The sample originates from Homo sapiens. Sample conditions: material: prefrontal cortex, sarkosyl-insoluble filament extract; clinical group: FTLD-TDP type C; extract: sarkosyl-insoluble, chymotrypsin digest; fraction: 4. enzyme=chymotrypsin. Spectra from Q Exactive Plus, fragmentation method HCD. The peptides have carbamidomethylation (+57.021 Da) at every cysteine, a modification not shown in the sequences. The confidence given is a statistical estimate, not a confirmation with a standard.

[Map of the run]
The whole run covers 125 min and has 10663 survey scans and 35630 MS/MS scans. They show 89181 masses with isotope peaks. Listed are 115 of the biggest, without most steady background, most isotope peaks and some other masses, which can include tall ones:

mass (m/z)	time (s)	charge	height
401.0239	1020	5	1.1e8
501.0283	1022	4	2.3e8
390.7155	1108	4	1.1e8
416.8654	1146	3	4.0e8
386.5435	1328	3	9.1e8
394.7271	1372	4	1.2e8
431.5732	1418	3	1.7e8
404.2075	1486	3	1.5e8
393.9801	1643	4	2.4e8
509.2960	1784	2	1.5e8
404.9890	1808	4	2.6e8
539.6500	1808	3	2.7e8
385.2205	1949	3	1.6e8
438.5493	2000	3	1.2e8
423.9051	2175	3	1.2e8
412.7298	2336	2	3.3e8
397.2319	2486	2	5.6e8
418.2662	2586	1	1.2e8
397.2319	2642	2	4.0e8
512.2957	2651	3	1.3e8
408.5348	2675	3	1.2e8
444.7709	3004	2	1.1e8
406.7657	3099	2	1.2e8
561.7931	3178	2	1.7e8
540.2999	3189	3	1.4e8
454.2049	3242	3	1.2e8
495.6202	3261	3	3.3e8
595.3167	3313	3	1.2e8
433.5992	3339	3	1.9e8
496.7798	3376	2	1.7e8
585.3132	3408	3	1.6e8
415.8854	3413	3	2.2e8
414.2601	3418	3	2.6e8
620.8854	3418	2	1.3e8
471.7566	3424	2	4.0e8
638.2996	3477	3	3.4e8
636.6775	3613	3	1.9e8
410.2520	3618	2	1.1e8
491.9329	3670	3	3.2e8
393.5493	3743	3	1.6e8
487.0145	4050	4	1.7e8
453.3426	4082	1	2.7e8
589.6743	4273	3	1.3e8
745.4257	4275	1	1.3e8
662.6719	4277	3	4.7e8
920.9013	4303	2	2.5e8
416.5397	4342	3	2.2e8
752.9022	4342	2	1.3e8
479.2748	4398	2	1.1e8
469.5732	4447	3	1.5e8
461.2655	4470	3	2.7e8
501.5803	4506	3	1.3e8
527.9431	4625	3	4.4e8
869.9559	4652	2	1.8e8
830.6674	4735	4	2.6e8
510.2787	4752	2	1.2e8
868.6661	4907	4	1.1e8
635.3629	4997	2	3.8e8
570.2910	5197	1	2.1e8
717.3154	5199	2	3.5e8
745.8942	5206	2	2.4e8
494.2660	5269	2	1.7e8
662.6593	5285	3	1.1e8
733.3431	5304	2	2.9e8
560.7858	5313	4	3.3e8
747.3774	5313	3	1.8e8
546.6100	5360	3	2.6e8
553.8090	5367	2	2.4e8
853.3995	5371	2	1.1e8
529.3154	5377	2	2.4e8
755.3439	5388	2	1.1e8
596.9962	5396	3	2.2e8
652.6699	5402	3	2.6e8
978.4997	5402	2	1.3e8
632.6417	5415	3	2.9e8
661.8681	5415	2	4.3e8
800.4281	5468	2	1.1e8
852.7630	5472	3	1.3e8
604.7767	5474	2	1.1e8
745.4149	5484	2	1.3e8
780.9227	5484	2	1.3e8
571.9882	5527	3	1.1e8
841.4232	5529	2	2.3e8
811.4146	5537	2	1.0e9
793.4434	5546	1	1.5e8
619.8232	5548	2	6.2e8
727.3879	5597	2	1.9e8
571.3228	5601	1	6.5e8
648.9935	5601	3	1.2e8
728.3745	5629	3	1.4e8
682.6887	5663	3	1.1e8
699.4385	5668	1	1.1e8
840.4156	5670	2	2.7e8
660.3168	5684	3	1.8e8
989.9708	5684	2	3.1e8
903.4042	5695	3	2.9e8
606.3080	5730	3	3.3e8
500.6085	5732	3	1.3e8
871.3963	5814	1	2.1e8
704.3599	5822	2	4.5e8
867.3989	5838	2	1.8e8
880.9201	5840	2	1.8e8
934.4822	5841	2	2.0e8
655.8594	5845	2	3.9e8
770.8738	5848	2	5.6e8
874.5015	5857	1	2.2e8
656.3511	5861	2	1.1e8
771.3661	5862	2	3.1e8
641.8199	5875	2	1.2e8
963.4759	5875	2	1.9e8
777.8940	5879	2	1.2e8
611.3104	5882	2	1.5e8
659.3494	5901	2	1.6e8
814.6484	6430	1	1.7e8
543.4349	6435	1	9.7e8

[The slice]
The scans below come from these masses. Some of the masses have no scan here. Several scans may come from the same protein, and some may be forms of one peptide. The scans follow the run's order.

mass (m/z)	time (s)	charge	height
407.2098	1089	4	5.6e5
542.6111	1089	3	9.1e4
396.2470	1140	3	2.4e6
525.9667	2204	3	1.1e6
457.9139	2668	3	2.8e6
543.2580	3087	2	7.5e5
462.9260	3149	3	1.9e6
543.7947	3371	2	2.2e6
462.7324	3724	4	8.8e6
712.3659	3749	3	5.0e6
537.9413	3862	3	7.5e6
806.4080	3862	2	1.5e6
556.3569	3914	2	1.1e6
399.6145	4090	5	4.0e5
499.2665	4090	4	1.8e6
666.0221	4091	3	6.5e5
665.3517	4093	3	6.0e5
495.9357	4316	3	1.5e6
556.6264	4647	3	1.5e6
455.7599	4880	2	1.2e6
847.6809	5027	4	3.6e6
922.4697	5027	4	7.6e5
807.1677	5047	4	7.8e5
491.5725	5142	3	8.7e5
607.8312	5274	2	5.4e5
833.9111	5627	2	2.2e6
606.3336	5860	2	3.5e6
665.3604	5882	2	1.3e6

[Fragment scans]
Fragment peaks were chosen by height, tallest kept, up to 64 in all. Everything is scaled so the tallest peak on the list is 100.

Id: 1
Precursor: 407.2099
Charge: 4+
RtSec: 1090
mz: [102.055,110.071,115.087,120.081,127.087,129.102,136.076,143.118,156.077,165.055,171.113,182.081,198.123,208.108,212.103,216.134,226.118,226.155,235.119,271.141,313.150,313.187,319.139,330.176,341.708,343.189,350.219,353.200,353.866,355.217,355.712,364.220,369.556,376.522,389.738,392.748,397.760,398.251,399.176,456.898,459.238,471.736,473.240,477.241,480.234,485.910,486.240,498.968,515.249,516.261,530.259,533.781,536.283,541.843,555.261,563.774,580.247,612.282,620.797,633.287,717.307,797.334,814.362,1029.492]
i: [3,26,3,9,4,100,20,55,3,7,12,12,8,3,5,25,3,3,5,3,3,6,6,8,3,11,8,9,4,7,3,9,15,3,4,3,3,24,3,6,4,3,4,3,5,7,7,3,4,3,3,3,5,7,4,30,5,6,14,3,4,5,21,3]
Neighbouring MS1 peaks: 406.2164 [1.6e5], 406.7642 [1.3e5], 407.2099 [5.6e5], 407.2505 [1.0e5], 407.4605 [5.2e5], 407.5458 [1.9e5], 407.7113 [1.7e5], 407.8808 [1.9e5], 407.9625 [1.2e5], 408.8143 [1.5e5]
Interpreted peaks: y_1 +Y at 182.081 | y_2 +H at 319.139 | y_4 +FN at 580.247 | y_5 +H at 717.307 | y_6 +P at 814.362 | y_7^2+ +K at 471.736 | y_8 +S at 1029.492 | y_8^2+ at 515.249 | y_9^2+ +P at 563.774 | y_10^2+ +N at 620.797 | y_11^3+ +K at 456.898 | y_12^3+ +S at 485.910 | b_2 +AV at 171.113 | y_6-17 at 797.334 | y_6-17^2+ at 399.176 | y_9-17^2+ at 555.261 | y_10-17^2+ at 612.282 | a_2 at 143.118 | internal-SK-18 at 198.123 | internal-NP at 212.103 | internal-SK at 216.134 | internal-KP at 226.155 | internal-PH at 235.119 | internal-PSK at 313.187 | internal-SKN at 330.176 | internal-PHFNH at 633.287 | immonium H at 110.071 | immonium F at 120.081 | immonium Y at 136.076 | y_12^3+ iso1 at 486.240
Potential peptides:
1) AVSKNPSKPHFNHY (confidence 99%)

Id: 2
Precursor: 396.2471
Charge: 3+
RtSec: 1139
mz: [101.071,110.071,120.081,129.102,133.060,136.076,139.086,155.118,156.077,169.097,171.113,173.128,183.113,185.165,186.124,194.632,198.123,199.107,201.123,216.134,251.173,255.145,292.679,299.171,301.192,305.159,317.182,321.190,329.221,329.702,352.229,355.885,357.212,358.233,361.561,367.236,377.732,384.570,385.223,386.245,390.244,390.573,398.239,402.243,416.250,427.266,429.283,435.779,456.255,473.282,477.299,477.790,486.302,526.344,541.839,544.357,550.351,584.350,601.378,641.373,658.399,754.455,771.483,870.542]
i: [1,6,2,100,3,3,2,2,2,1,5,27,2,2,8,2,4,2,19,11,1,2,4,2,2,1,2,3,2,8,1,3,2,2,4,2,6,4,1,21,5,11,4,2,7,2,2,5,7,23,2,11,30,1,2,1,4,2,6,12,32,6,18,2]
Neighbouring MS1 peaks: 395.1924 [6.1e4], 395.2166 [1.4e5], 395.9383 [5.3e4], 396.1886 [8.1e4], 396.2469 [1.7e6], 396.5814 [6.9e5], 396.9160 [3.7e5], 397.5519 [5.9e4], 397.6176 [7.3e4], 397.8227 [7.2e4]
Interpreted peaks: y_1 +N at 133.060 | y_3 +RL at 402.243 | y_4 +A at 473.282 | y_5 +K at 601.378 | y_5^2+ at 301.192 | y_6 +G at 658.399 | y_6^2+ at 329.702 | y_7 +I at 771.483 | y_7^2+ at 386.245 | y_8 +V at 870.542 | y_8^2+ at 435.779 | y_9^2+ +T at 486.302 | y_10^2+ +K at 550.351 | y_10^3+ at 367.236 | b_2 +SK at 216.134 | b_3 +T at 317.182 | b_4 +V at 416.250 | y_3-17 at 385.223 | y_4-17 at 456.255 | y_5-17 at 584.350 | y_5-17^2+ at 292.679 | y_6-17 at 641.373 | y_6-17^2+ at 321.190 | y_7-17 at 754.455 | y_7-17^2+ at 377.732 | y_8-17^2+ at 427.266 | y_9-18^2+ at 477.299 | y_9-17^2+ at 477.790 | y_10-17^2+ at 541.839 | b_2-18 at 198.123 | b_2-17 at 199.107 | b_3-18 at 299.171 | b_4-18 at 398.239 | prec-18^3+ at 390.244 | prec-17^3+ at 390.573 | internal-IG at 171.113 | internal-TV-28 at 173.128 | internal-TV-18 at 183.113 | internal-GK at 186.124 | internal-TV at 201.123
Potential peptides:
1) SKTVIGKARLN (confidence 99%)

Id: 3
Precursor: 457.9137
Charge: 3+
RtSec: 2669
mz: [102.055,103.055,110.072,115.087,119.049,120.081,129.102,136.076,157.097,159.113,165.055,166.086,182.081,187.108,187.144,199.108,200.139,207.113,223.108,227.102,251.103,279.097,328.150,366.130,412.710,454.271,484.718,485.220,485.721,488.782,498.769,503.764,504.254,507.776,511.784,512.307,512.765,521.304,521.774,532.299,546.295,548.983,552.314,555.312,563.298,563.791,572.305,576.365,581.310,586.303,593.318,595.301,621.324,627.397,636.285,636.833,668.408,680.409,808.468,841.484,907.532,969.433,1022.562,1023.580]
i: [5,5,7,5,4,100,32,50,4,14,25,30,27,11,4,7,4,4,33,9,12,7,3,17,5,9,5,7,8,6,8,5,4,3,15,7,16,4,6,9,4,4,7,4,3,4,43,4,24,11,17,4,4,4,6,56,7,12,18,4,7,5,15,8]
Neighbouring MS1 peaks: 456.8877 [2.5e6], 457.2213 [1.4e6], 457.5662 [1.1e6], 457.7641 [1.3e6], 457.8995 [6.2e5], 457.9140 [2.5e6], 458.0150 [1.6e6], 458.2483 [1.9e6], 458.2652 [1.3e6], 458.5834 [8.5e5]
Interpreted peaks: y_1 +Y at 182.081 | y_4 +RTI at 552.314 | y_5 +K at 680.409 | y_6 +Q at 808.468 | y_7 +V at 907.532 | y_7^2+ at 454.271 | y_8 +D at 1022.562 | y_8^2+ at 511.784 | y_9^2+ +Y at 593.318 | y_10^2+ +S at 636.833 | b_2 +VS at 187.108 | a_2 at 159.113 | internal-SYD at 366.130 | immonium Y at 136.076
Potential peptides:
1) VSYDVQKRTIY (confidence 99%)

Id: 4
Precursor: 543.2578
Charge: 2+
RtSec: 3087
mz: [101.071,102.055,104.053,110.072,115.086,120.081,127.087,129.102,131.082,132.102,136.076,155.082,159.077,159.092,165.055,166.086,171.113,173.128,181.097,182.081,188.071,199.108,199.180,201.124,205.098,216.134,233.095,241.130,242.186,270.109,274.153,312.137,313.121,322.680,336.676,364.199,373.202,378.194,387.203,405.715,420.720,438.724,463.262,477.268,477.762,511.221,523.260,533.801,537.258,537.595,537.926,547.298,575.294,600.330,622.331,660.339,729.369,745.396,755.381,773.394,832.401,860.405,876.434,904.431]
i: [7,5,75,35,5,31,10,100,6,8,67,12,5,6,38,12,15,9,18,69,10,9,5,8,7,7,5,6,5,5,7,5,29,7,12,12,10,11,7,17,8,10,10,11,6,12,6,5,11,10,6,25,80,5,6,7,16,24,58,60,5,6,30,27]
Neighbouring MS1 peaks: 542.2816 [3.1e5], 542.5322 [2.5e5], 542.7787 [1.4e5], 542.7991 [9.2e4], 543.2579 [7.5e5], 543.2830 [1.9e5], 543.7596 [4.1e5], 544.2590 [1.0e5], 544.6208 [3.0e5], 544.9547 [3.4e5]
Interpreted peaks: y_1 +Y at 182.081 | y_2 +M at 313.121 | y_4 +PT at 511.221 | b_5 at 575.294 | b_6^2+ +P at 336.676 | b_7 +T at 773.394 | b_7^2+ at 387.203 | b_8 +M at 904.431 | b_2-17 at 241.130 | b_7-18 at 755.381 | b_7-18^2+ at 378.194 | a_5 at 547.298 | a_7 at 745.396 | a_8 at 876.434 | internal-GP-28 at 127.087 | internal-GP at 155.082 | internal-PT-28 at 171.113 | internal-PT-18 at 181.097 | internal-PT at 199.108 | internal-TM at 233.095 | immonium M at 104.053 | immonium Y at 136.076
Potential peptides:
1) TRGPYPTMY (confidence 98%)

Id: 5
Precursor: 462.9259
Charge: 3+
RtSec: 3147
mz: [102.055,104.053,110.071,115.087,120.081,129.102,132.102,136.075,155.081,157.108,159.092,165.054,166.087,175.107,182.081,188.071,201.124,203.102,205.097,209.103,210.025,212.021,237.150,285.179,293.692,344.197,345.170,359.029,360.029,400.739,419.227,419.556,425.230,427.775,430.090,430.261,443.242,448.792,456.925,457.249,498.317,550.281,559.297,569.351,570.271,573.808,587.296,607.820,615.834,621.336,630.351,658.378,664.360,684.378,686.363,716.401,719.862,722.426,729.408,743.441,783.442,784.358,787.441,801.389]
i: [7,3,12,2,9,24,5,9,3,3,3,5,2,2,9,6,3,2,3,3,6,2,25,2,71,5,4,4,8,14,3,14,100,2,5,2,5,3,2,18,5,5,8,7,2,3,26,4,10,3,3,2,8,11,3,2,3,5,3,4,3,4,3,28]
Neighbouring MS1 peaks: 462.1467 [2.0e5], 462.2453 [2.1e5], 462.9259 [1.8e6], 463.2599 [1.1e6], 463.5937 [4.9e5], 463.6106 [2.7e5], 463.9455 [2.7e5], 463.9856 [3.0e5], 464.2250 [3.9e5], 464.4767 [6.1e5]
Interpreted peaks: y_1 +L at 132.102 | y_5^2+ at 293.692 | y_7^2+ +VD at 400.739 | y_11^2+ at 615.834 | b_3 +RGM at 345.170 | b_5 +IE at 587.296 | b_6 +V at 686.363 | b_7 +D at 801.389 | b_10^2+ +AAR at 550.281 | y_4-17 at 498.317 | y_5-17 at 569.351 | y_5-17^2+ at 285.179 | y_6-17 at 684.378 | y_7-17 at 783.442 | b_5-17 at 570.271 | b_7-17 at 784.358 | a_5 at 559.297 | prec-18^3+ at 456.925 | prec-17^3+ at 457.249 | immonium E at 102.055 | immonium M at 104.053
Potential peptides:
1) RGMIEVDAARRL (confidence 99%)

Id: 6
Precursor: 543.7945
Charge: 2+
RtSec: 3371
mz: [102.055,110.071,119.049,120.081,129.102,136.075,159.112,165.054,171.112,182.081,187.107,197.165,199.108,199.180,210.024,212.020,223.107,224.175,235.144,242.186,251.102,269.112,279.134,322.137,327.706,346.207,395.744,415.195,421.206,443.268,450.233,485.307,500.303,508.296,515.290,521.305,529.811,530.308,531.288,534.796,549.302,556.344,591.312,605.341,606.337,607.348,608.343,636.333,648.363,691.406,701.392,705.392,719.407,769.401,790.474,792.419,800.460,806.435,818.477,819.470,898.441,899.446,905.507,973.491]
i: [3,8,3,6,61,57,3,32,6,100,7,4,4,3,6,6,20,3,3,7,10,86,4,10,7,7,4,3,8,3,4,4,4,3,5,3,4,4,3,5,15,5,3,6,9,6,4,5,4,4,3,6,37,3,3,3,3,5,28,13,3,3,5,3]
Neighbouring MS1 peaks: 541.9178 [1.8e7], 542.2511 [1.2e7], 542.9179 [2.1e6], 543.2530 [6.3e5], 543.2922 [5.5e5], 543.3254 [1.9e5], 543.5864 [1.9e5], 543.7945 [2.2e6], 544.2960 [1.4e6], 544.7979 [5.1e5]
Interpreted peaks: y_1 +Y at 182.081 | y_2 +S at 269.112 | y_9 at 973.491 | b_2 +IG at 171.112 | b_5 +VKS at 485.307 | b_6 +A at 556.344 | b_7 +Y at 719.407 | b_8 +V at 818.477 | b_9 +S at 905.507 | y_2-18 at 251.102 | y_8-17 at 899.446 | y_8-17^2+ at 450.233 | b_7-18 at 701.392 | b_8-18 at 800.460 | a_3 at 242.186 | internal-VS-28 at 159.112 | internal-VS at 187.107 | internal-SAY at 322.137 | internal-SAYV at 421.206 | immonium Y at 136.075
Potential peptides:
1) IGVKSAYVSY (confidence 99%)

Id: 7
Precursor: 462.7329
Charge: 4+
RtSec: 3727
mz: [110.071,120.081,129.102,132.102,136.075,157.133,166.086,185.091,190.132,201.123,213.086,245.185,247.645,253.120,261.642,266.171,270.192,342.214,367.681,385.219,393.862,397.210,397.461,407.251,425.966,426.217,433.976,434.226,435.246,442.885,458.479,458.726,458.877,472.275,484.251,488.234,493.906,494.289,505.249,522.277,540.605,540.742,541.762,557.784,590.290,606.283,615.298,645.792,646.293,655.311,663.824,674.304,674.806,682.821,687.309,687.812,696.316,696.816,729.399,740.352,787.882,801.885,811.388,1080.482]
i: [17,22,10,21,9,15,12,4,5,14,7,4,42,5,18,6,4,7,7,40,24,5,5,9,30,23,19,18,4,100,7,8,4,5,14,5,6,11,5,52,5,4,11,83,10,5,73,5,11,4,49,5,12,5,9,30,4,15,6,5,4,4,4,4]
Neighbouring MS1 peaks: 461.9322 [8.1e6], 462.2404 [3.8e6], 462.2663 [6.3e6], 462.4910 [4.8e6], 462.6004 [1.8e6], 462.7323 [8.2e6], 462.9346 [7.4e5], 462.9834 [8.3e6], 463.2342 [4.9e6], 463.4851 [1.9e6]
Interpreted peaks: y_1 +F at 166.086 | y_2 +S at 253.120 | y_7 at 811.388 | y_8^2+ +R at 484.251 | y_9^2+ +F at 557.784 | y_10^2+ +D at 615.298 | y_11^2+ +P at 663.824 | y_11^3+ at 442.885 | y_13^3+ +RH at 540.605 | y_14^4+ +L at 433.976 | b_3 +DLR at 385.219 | b_4 +H at 522.277 | b_4^2+ at 261.642 | b_6^2+ +PD at 367.681 | y_11-17^2+ at 655.311 | y_13-17^2+ at 801.885 | b_4-17 at 505.249 | b_12-17^2+ at 740.352 | a_2 at 201.123 | prec-17^4+ at 458.479 | internal-PD-28 at 185.091 | internal-PD at 213.086 | internal-LR at 270.192 | internal-LRH at 407.251 | immonium H at 110.071 | immonium F at 120.081 | y_14^4+ iso1 at 434.226 | prec-17^4+ iso1 at 458.726
Potential peptides:
1) DLRHPDFRESSRVSF (confidence 99%)

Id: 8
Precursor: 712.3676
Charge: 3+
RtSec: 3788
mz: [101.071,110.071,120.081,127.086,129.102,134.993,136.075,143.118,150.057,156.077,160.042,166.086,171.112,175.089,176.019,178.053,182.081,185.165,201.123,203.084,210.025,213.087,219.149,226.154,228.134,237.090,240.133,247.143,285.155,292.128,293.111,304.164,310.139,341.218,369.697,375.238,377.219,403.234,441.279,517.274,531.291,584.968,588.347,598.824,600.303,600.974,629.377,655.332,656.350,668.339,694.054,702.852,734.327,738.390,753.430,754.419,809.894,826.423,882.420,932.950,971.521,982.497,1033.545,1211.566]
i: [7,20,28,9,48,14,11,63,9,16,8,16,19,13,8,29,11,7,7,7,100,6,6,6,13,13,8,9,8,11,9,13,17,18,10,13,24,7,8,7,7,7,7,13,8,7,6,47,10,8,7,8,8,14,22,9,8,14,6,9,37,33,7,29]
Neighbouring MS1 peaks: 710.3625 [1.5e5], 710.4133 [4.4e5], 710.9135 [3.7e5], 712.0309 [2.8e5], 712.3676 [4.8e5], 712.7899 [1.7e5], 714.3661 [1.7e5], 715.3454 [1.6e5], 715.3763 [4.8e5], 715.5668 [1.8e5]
Interpreted peaks: y_1 +F at 166.086 | y_6 at 753.430 | y_6^2+ at 377.219 | y_18^2+ at 982.497 | y_18^3+ at 655.332 | b_2 +GI at 171.112 | b_7 at 738.390 | b_7^2+ at 369.697 | a_2 at 143.118 | internal-PKSK at 441.279 | internal-PKSKF at 588.347 | immonium Q at 101.071 | immonium F at 120.081
Potential peptides:
1) GIPDQARVAPSSSDPKSKFF at M+1 (confidence 60%)
2) another sequence or form (confidence 40%)

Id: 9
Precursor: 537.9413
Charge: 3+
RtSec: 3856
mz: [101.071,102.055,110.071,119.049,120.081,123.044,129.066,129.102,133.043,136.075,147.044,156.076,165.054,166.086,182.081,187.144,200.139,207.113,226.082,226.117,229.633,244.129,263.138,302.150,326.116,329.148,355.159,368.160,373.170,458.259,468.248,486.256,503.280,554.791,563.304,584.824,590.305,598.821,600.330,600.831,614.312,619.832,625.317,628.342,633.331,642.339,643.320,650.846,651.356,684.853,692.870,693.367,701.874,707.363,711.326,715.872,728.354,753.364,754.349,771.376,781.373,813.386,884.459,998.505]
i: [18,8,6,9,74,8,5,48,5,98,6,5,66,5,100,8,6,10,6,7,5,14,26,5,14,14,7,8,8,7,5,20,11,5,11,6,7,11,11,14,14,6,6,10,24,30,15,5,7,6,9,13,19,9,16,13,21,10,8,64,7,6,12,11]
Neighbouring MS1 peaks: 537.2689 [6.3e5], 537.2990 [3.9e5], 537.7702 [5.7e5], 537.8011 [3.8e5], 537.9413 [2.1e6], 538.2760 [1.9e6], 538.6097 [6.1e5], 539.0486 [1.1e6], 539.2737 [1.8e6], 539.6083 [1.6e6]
Interpreted peaks: y_1 +Y at 182.081 | y_2 +F at 329.148 | y_5 +RAS at 643.320 | y_6 +Q at 771.376 | y_7 +I at 884.459 | y_8 +N at 998.505 | y_11^2+ +EIQ at 684.853 | b_2 +KD at 244.129 | b_3 +E at 373.170 | b_4 +I at 486.256 | b_5 +Q at 614.312 | b_6 +N at 728.354 | b_9^2+ +IQR at 563.304 | b_10^2+ +A at 598.821 | b_11^2+ +S at 642.339 | b_12^2+ +F at 715.872 | y_6-18 at 753.364 | y_6-17 at 754.349 | b_2-18 at 226.117 | b_3-18 at 355.159 | b_4-18 at 468.248 | b_6-17 at 711.326 | b_9-17^2+ at 554.791 | b_10-17^2+ at 590.305 | b_11-18^2+ at 633.331 | b_12-17^2+ at 707.363 | a_4 at 458.259 | immonium Q at 101.071 | immonium E at 102.055 | immonium F at 120.081 | immonium Y at 136.075
Potential peptides:
1) KDEIQNIQRASFY (confidence 99%)

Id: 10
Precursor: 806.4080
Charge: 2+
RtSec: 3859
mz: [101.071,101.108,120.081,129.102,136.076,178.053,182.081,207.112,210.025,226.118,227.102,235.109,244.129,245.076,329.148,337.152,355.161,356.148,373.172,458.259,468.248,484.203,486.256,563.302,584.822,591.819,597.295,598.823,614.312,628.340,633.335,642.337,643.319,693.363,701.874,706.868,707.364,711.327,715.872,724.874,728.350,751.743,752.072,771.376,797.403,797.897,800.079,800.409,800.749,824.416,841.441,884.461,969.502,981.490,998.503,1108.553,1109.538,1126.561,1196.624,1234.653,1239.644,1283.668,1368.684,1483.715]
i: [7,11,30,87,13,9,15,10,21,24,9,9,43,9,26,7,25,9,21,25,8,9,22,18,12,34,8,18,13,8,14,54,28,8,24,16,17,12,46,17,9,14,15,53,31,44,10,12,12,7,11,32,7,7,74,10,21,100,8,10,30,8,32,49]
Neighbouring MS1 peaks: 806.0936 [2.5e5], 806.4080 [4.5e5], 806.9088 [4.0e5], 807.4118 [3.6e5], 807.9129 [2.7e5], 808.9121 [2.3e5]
The same neutral mass as scan 9, at another charge and at about the same time. Shared peaks include that scan's b_11^2+, b_12^2+, y_1, y_2, y_5, y_6, y_7 and y_8.
Interpreted peaks: y_1 +Y at 182.081 | y_2 +F at 329.148 | y_5 +RAS at 643.319 | y_6 +Q at 771.376 | y_7 +I at 884.461 | y_8 +N at 998.503 | y_9 +Q at 1126.561 | y_10 +I at 1239.644 | y_11 +E at 1368.684 | y_12 +D at 1483.715 | b_2 +KD at 244.129 | b_3 +E at 373.172 | b_4 +I at 486.256 | b_5 +Q at 614.312 | b_6 +N at 728.350 | b_7 +I at 841.441 | b_8 +Q at 969.502 | b_9^2+ +R at 563.302 | b_10^2+ +A at 598.823 | b_11 +S at 1283.668 | b_11^2+ at 642.337 | b_12^2+ +F at 715.872 | y_9-17 at 1109.538 | b_2-18 at 226.118 | b_2-17 at 227.102 | b_3-18 at 355.161 | b_3-17 at 356.148 | b_4-18 at 468.248 | b_6-17 at 711.327 | b_7-17 at 824.416 | b_11-18^2+ at 633.335 | b_12-18^2+ at 706.868 | b_12-17^2+ at 707.364 | a_1 at 101.108 | a_4 at 458.259 | prec-18^2+ at 797.403 | prec-17^2+ at 797.897 | internal-SF-28 at 207.112 | internal-SF at 235.109 | internal-DE at 245.076 | immonium Q at 101.071 | immonium F at 120.081 | immonium Y at 136.076
Potential peptides:
1) KDEIQNIQRASFY (confidence 99%)

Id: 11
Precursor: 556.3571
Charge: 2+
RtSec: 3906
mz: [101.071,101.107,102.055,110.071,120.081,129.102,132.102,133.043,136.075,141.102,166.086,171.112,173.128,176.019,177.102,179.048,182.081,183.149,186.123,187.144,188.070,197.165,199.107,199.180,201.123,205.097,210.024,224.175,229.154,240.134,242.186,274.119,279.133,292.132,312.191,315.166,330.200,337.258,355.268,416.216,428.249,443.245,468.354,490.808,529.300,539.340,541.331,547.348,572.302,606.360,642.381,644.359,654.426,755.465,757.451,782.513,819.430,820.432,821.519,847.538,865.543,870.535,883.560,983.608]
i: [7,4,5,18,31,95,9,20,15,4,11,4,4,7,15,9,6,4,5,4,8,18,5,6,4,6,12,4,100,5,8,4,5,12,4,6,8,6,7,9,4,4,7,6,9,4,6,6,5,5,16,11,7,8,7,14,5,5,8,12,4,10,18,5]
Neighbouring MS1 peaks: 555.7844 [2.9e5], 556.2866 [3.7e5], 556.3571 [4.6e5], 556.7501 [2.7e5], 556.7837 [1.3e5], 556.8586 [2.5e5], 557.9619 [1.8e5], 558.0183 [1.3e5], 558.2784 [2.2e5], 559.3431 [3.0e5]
Interpreted peaks: y_1 +L at 132.102 | y_2 +P at 229.154 | y_3 +T at 330.200 | y_6 +GEK at 644.359 | y_7 +L at 757.451 | y_8 +L at 870.535 | y_9 +L at 983.608 | b_2 +KL at 242.186 | b_3 +L at 355.268 | b_4 +L at 468.354 | b_6 +GE at 654.426 | b_7 +K at 782.513 | b_8 +T at 883.560 | b_9^2+ +P at 490.808 | y_3-18 at 312.191 | b_2-18 at 224.175 | b_3-18 at 337.258 | b_8-18 at 865.543 | a_1 at 101.107 | prec-18^2+ at 547.348 | internal-GEK at 315.166 | internal-GEKT at 416.216 | internal-LGEK at 428.249 | immonium E at 102.055
Potential peptides:
1) KLLLGEKTPL (confidence 99%)

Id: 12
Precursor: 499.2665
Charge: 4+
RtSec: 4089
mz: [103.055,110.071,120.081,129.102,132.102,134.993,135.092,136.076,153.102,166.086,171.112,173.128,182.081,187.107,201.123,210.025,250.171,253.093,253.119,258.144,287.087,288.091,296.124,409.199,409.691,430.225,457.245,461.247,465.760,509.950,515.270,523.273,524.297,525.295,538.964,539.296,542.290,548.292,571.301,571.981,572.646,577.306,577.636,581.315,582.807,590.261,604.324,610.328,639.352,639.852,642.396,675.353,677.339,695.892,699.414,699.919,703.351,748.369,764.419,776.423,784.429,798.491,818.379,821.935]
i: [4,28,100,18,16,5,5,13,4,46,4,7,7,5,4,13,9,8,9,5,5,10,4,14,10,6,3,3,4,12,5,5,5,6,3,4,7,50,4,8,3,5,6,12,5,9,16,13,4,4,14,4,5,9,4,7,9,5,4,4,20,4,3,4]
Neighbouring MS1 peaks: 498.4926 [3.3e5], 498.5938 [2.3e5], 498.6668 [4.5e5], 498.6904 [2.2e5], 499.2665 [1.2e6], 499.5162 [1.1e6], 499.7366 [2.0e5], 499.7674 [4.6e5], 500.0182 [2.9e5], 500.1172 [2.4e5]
Interpreted peaks: y_1 +F at 166.086 | y_2 +S at 253.119 | b_2 +VA at 171.112 | b_8 at 784.429 | b_9^2+ +H at 461.247 | b_10^2+ +K at 525.295 | b_11^2+ +D at 582.807 | b_12^2+ +L at 639.352 | b_13^2+ +I at 695.892 | b_14^2+ +H at 764.419 | b_14^3+ at 509.950 | b_15^2+ +D at 821.935 | b_15^3+ at 548.292 | b_16^3+ +V at 581.315 | b_17^3+ +S at 610.328 | b_2-18 at 153.102 | internal-SI-28 at 173.128 | internal-VS at 187.107 | internal-SI at 201.123 | internal-DH at 253.093 | immonium H at 110.071 | immonium F at 120.081 | b_12^2+ iso1 at 639.852
Potential peptides:
1) VARSIAADHKDLIHDVSF (confidence 99%)

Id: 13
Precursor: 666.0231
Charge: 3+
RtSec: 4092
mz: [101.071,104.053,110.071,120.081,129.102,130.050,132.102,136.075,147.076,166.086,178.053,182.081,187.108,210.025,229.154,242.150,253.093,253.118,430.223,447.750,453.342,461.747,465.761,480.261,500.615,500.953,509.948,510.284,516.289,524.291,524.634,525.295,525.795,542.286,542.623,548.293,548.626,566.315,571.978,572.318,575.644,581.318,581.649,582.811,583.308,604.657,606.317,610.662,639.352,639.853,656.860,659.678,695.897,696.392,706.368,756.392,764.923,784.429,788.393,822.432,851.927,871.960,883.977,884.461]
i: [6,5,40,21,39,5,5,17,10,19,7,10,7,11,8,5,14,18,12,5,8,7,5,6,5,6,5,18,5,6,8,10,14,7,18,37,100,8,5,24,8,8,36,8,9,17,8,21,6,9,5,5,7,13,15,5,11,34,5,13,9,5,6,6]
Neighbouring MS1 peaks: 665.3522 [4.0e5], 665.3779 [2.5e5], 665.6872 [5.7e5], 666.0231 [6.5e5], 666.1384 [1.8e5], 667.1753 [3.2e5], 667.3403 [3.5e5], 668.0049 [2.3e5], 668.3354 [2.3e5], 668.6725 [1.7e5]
Interpreted peaks: y_1 +F at 166.086 | y_2 +S at 253.118 | b_8 at 784.429 | b_10^2+ +HK at 525.295 | b_11^2+ +D at 582.811 | b_12^2+ +L at 639.352 | b_13^2+ +I at 695.897 | b_10-18^2+ at 516.289 | prec-17^3+ at 659.678 | immonium H at 110.071 | immonium F at 120.081 | b_10^2+ iso1 at 525.795 | b_11^2+ iso1 at 583.308 | b_12^2+ iso1 at 639.853 | b_13^2+ iso1 at 696.392
Potential peptides:
1) VARSIAADHKDLIHDVSF at M+2 (confidence 90%)

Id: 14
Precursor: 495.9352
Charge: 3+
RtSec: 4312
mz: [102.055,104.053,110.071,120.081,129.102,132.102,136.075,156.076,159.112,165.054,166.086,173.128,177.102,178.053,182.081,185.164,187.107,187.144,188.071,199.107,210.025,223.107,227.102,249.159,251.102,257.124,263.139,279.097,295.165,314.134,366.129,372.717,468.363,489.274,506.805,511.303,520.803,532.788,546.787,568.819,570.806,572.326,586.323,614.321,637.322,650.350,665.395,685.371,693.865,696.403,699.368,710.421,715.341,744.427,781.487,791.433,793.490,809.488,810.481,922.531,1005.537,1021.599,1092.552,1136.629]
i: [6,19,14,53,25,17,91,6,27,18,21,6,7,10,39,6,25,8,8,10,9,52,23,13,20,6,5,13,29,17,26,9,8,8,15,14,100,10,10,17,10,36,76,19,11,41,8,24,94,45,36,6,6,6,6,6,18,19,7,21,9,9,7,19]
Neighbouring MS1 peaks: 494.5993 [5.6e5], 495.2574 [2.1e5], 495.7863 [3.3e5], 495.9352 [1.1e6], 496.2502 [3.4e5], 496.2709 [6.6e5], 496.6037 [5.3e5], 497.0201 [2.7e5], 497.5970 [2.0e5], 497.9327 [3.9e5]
Compared with scan 3, this peptide measures about 114.06 Da heavier. Shared peaks include that scan's b_2. Moved by the same mass, divided by the ion's charge: that scan's y_6 to 922.531 (y_7 here), y_7 to 1021.599 (y_8 here), y_7^2+ to 511.303 (y_8^2+ here), y_8 to 1136.629 (y_9 here), y_8^2+ to 568.819 (y_9^2+ here).
Interpreted peaks: y_1 +L at 132.102 | y_2 +Y at 295.165 | y_5 +RTI at 665.395 | y_6 +K at 793.490 | y_7 +Q[Deamidated] at 922.531 | y_8 +V at 1021.599 | y_8^2+ at 511.303 | y_9 +D at 1136.629 | y_9^2+ at 568.819 | y_10^2+ +Y at 650.350 | y_11^2+ +S at 693.865 | b_2 +VS at 187.107 | a_2 at 159.112 | internal-SYD at 366.129 | immonium Y at 136.075
Potential peptides:
1) VSYDVQ[Deamidated]KRTIYL (confidence 99%)

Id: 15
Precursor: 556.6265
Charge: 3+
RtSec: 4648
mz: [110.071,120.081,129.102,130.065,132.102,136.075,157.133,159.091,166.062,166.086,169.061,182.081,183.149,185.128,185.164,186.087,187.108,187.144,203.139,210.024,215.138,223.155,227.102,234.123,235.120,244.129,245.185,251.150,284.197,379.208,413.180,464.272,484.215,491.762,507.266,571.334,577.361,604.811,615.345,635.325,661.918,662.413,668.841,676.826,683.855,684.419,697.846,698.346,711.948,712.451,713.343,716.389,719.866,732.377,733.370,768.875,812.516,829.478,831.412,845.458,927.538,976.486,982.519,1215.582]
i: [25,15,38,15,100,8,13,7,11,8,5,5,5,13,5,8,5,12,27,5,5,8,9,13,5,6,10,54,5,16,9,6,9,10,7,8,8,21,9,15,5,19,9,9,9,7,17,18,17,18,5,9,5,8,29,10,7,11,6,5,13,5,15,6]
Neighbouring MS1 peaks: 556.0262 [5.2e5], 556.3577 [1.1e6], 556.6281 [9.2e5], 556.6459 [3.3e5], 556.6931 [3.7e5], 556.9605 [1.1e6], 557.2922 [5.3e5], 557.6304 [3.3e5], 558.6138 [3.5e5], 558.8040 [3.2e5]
Interpreted peaks: y_1 +L at 132.102 | y_2 +A at 203.139 | b_2 +LH at 251.150 | b_3 +Q at 379.208 | b_4 +Q at 507.266 | b_5 +Q at 635.325 | b_6 +P at 732.377 | b_7 +L at 845.458 | b_8 +H at 982.519 | b_8^2+ at 491.762 | b_10^2+ +PE at 604.811 | b_11^2+ +W at 697.846 | b_12^2+ +A at 733.370 | y_2-18 at 185.128 | a_2 at 223.155 | internal-PE at 227.102 | internal-HP at 235.120 | internal-PEW at 413.180 | internal-PEWA at 484.215 | immonium H at 110.071 | immonium W at 159.091 | b_11^2+ iso1 at 698.346
Potential peptides:
1) LHQQQPLHPEWAAL (confidence 99%)

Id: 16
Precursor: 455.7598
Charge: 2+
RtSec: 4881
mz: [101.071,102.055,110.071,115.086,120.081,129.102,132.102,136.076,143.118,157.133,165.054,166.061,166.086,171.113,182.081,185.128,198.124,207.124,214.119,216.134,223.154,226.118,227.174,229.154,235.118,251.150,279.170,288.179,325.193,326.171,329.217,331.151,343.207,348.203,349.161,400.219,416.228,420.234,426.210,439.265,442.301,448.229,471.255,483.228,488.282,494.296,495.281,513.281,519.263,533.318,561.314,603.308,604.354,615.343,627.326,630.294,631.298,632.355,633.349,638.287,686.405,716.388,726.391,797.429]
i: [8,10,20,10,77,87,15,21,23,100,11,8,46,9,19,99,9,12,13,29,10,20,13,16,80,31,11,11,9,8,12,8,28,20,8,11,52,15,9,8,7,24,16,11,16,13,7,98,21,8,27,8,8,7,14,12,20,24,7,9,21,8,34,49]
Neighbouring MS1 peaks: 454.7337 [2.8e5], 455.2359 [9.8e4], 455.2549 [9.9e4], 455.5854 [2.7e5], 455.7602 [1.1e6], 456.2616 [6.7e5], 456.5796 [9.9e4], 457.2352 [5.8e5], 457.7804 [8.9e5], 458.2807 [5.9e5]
Interpreted peaks: y_1 +F at 166.086 | y_2 +L at 279.170 | y_3 +H at 416.228 | y_4 +P at 513.281 | y_5 +N at 627.326 | y_6 +V at 726.391 | y_7 +A at 797.429 | b_2 +IA at 185.128 | b_6 at 632.355 | a_2 at 157.133 | a_6 at 604.354 | internal-AV-28 at 143.118 | internal-AV at 171.113 | internal-PH-28 at 207.124 | internal-VN at 214.119 | internal-HL-28 at 223.154 | internal-PH at 235.118 | internal-HL at 251.150 | internal-PHL at 348.203 | internal-NPH at 349.161 | internal-VNPH at 448.229 | immonium H at 110.071 | immonium F at 120.081
Potential peptides:
1) IAVNPHLF (confidence 99%)

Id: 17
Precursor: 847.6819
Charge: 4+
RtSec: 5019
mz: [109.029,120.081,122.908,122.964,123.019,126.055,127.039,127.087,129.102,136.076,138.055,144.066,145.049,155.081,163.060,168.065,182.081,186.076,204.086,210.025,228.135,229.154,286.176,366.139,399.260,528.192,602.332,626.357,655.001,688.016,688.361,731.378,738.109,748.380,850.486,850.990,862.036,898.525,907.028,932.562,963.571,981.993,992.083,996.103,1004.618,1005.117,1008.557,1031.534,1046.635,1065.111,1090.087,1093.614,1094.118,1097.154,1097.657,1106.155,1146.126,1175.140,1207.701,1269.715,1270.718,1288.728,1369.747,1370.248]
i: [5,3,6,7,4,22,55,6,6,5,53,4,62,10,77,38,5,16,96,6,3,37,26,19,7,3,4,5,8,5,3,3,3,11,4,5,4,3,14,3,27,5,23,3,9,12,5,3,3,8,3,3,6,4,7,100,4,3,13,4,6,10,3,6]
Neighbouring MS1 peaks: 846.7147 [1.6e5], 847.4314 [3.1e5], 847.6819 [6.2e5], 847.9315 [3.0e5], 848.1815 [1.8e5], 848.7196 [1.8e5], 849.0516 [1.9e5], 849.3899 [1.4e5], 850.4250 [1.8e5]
Interpreted peaks: -
Potential peptides: not identified

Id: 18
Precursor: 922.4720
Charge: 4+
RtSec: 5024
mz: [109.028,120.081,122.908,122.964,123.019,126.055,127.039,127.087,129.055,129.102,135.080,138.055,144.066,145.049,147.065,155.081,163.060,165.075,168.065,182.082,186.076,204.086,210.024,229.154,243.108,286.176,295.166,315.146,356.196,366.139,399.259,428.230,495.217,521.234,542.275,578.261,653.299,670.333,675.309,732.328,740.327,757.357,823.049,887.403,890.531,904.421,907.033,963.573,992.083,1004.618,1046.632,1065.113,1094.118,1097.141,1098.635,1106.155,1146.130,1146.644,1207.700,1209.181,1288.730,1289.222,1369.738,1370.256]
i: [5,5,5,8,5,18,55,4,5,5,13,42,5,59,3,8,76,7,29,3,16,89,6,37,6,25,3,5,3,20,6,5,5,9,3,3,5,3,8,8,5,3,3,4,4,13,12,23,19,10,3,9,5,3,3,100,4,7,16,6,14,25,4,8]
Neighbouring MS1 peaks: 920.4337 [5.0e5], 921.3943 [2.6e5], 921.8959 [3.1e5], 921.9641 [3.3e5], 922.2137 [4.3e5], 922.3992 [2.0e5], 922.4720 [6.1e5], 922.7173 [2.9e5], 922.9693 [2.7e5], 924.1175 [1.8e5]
Interpreted peaks: -
Potential peptides: unknown

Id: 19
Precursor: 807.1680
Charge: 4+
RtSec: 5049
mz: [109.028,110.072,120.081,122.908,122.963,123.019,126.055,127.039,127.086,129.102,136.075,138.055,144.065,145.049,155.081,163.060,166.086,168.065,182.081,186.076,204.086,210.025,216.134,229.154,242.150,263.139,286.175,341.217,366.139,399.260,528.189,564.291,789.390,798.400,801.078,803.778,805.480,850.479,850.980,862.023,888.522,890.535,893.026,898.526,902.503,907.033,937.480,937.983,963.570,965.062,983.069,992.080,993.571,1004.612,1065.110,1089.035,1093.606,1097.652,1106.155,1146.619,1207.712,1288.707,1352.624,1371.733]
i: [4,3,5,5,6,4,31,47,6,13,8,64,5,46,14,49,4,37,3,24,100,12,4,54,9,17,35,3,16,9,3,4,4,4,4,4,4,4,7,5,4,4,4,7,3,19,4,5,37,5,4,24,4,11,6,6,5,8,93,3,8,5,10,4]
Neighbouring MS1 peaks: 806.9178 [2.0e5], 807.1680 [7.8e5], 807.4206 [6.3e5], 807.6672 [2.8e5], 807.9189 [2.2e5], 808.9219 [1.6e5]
Interpreted peaks: y_2 +PL at 229.154 | y_3 +G at 286.175 | y_4 +I at 399.260 | b_2 +SK at 216.134 | b_15^2+ at 805.480 | b_16^2+ +I at 862.023 | b_17^2+ +G at 890.535 | ox HexNAc fragment at 138.055 | ox HexNAc fragment at 144.065 | ox HexNAc-2H2O at 168.065 | ox HexNAc-H2O at 186.076 | ox HexNAc at 204.086 | ox HexHexNAc at 366.139 | ox Hex2HexNAc at 528.189 | Y0^2+ at 1004.612 | Y1^2+ at 1106.155 | Y3^2+ at 1288.707 | internal-GP-28 at 127.086 | internal-GP at 155.081
Potential peptides:
1) SKTVIGKARLNN[Glycan:HexNAc2Hex5]ITIIGPL at M+1 (confidence 90%)

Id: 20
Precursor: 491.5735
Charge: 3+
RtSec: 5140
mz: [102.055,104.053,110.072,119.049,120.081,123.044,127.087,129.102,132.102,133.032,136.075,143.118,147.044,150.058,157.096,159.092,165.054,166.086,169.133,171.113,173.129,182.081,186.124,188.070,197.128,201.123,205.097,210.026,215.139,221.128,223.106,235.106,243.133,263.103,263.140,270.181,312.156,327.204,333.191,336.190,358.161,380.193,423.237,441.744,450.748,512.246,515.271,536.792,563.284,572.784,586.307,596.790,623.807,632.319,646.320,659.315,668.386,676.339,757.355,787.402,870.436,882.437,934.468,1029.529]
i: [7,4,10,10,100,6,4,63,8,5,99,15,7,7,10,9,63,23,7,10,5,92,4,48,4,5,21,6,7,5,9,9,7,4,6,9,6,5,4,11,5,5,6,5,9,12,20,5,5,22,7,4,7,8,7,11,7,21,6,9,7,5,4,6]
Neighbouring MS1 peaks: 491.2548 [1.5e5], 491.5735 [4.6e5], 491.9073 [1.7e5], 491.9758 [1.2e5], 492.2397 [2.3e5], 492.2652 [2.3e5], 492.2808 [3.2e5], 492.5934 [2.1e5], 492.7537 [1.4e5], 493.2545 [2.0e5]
Interpreted peaks: y_1 +Y at 182.081 | b_2 +KG at 186.124 | b_5 +PND at 512.246 | b_6 +F at 659.315 | b_7 +K at 787.402 | b_8^2+ +L at 450.748 | b_9 +E at 1029.529 | b_9^2+ at 515.271 | b_10^2+ +D at 572.784 | b_11^2+ +F at 646.320 | b_4-17 at 380.193 | b_8-18^2+ at 441.744 | internal-LE-28 at 215.139 | internal-DF-28 at 235.106 | internal-LE at 243.133 | internal-DF at 263.103 | internal-LED at 358.161 | immonium E at 102.055 | immonium F at 120.081 | immonium Y at 136.075
Potential peptides:
1) KGPNDFKLEDFY (confidence 99%)

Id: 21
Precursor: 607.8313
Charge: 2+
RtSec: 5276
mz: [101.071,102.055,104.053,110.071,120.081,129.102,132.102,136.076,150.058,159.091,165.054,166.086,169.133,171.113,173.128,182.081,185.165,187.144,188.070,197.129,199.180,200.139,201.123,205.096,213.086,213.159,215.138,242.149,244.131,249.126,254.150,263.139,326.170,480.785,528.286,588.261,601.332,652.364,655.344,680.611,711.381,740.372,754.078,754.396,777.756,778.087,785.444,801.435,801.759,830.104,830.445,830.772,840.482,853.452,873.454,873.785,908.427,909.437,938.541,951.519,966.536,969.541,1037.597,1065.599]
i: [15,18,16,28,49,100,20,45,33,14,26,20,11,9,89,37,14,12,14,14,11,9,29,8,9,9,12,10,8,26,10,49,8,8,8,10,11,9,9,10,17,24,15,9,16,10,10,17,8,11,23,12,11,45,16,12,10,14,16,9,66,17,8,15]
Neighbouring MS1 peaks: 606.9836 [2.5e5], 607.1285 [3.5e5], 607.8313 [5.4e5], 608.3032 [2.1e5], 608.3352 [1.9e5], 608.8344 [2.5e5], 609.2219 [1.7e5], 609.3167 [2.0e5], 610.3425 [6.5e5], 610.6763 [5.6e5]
Interpreted peaks: y_1 +M at 150.058 | y_2 +V at 249.126 | b_5 at 528.286 | b_7 +PD at 740.372 | b_8 +I at 853.452 | b_9 +L at 966.536 | b_10 +V at 1065.599 | a_9 at 938.541 | immonium M at 104.053
Potential peptides:
1) NSLGRPDILVM (confidence 98%)

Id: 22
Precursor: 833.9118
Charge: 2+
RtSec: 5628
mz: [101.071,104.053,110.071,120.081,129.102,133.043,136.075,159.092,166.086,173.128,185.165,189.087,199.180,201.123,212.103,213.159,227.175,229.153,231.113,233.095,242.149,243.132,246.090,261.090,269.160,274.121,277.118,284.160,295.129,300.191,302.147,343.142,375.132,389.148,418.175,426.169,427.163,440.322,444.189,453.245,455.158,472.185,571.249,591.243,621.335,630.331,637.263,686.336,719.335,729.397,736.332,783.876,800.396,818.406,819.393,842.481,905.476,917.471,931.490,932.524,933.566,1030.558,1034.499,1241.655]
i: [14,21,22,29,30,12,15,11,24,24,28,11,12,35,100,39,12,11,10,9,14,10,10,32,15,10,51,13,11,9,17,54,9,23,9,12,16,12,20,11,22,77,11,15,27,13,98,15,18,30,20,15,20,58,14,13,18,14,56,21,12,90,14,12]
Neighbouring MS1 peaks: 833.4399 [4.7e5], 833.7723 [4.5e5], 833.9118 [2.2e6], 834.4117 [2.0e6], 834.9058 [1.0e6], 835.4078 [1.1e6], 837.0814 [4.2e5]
Interpreted peaks: y_1 +F at 166.086 | y_2 +E at 295.129 | y_3 +M at 426.169 | y_5 +PN at 637.263 | y_6 +V at 736.332 | b_2 +TS at 189.087 | b_5 +ICE at 591.243 | b_6 +K at 719.335 | b_7 +V at 818.406 | b_8 +I at 931.490 | b_9 +V at 1030.558 | b_11 +PN at 1241.655 | b_11^2+ at 621.335 | y_2-18 at 277.118 | b_3-18 at 284.160 | b_4-18 at 444.189 | b_7-18 at 800.396 | internal-PNM at 343.142 | internal-NME at 375.132 | internal-CEK at 418.175 | internal-KVIV at 440.322 | internal-PNME at 472.185 | immonium M at 104.053 | immonium F at 120.081 | immonium C(cam) at 133.043
Potential peptides:
1) TSICEKVIVPNMEF (confidence 99%)

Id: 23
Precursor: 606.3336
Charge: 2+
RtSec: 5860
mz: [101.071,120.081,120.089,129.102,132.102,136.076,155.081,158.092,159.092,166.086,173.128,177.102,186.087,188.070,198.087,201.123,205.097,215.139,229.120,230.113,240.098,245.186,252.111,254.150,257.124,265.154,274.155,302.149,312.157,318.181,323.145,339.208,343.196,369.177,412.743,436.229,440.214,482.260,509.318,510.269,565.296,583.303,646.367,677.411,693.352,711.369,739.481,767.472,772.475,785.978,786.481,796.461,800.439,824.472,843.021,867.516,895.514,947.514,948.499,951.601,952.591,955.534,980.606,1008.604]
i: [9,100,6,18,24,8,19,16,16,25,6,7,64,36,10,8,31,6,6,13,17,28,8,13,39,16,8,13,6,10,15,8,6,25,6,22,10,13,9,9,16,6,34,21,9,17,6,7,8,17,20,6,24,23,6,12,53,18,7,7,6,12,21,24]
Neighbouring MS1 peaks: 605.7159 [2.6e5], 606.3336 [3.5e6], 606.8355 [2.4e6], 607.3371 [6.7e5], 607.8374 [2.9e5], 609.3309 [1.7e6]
Interpreted peaks: y_1 +F at 166.086 | y_2 +V at 265.154 | b_2 +NH at 252.111 | b_3 +A at 323.145 | b_4 +L at 436.229 | b_6 +PL at 646.367 | b_8 +PG at 800.439 | b_9 +F at 947.514 | internal-PGF at 302.149 | immonium F at 120.081
Potential peptides:
1) NHALPLPGFVF (confidence 95%)

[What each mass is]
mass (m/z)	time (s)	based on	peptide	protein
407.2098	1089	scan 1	AVSKNPSKPHFNHY	CSE1L
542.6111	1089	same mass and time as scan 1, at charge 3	AVSKNPSKPHFNHY	CSE1L
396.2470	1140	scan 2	SKTVIGKARLN	TMEM106B
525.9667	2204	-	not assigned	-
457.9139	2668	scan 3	VSYDVQKRTIY	TMEM106B
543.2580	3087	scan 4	TRGPYPTMY	MMUT
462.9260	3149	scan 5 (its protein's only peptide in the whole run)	RGMIEVDAARRL	BRSK2 (rests on one peptide)
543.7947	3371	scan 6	IGVKSAYVSY	TMEM106B
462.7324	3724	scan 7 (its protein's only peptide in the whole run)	DLRHPDFRESSRVSF	STXBP1 (rests on one peptide)
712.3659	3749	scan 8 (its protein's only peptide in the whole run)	GIPDQARVAPSSSDPKSKFF at M+1 (uncertain)	CMTR1, if the peptide is right (rests on one peptide)
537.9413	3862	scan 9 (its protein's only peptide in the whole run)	KDEIQNIQRASFY	MYH10 (or a close relative) (rests on one peptide)
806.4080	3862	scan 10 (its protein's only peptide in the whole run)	KDEIQNIQRASFY	MYH10 (or a close relative) (rests on one peptide)
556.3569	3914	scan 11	KLLLGEKTPL	ZMAT4
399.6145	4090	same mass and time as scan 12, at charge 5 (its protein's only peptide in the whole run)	VARSIAADHKDLIHDVSF	SEH1L (rests on one peptide)
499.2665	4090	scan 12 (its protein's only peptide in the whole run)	VARSIAADHKDLIHDVSF	SEH1L (rests on one peptide)
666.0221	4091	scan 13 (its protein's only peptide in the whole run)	VARSIAADHKDLIHDVSF at M+2	SEH1L (rests on one peptide)
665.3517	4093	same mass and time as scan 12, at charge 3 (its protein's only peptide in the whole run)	VARSIAADHKDLIHDVSF	SEH1L (rests on one peptide)
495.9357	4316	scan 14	VSYDVQ[Deamidated]KRTIYL	TMEM106B
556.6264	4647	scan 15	LHQQQPLHPEWAAL	MMUT
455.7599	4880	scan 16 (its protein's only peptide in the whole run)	IAVNPHLF	VPS45 (rests on one peptide)
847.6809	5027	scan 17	not assigned	-
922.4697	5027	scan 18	not assigned	-
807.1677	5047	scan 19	SKTVIGKARLNN[Glycan:HexNAc2Hex5]ITIIGPL at M+1	TMEM106B
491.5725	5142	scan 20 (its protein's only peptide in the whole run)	KGPNDFKLEDFY	CMTR1 (rests on one peptide)
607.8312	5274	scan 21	NSLGRPDILVM	MMUT
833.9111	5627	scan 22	TSICEKVIVPNMEF	CSE1L
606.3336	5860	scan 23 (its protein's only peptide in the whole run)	NHALPLPGFVF	SLC35B4 (rests on one peptide)
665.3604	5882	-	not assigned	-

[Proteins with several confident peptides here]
- Scans 1 and 22: 2 peptides of Exportin-2 (CSE1L, P55060). These scans cover residues 341-354 and 604-617 of its 971 residues.
- Scans 2, 3, 6, 14 and 19: 5 peptides of Transmembrane protein 106B (TMEM106B, Q9NUM4). These scans cover residues 126-144 and 172-190 of its 274 residues.
- Scans 4, 15 and 21: 3 peptides of Methylmalonyl-CoA mutase, mitochondrial (MMUT, P22033). These scans cover residues 33-46, 92-100 and 690-700 of its 750 residues.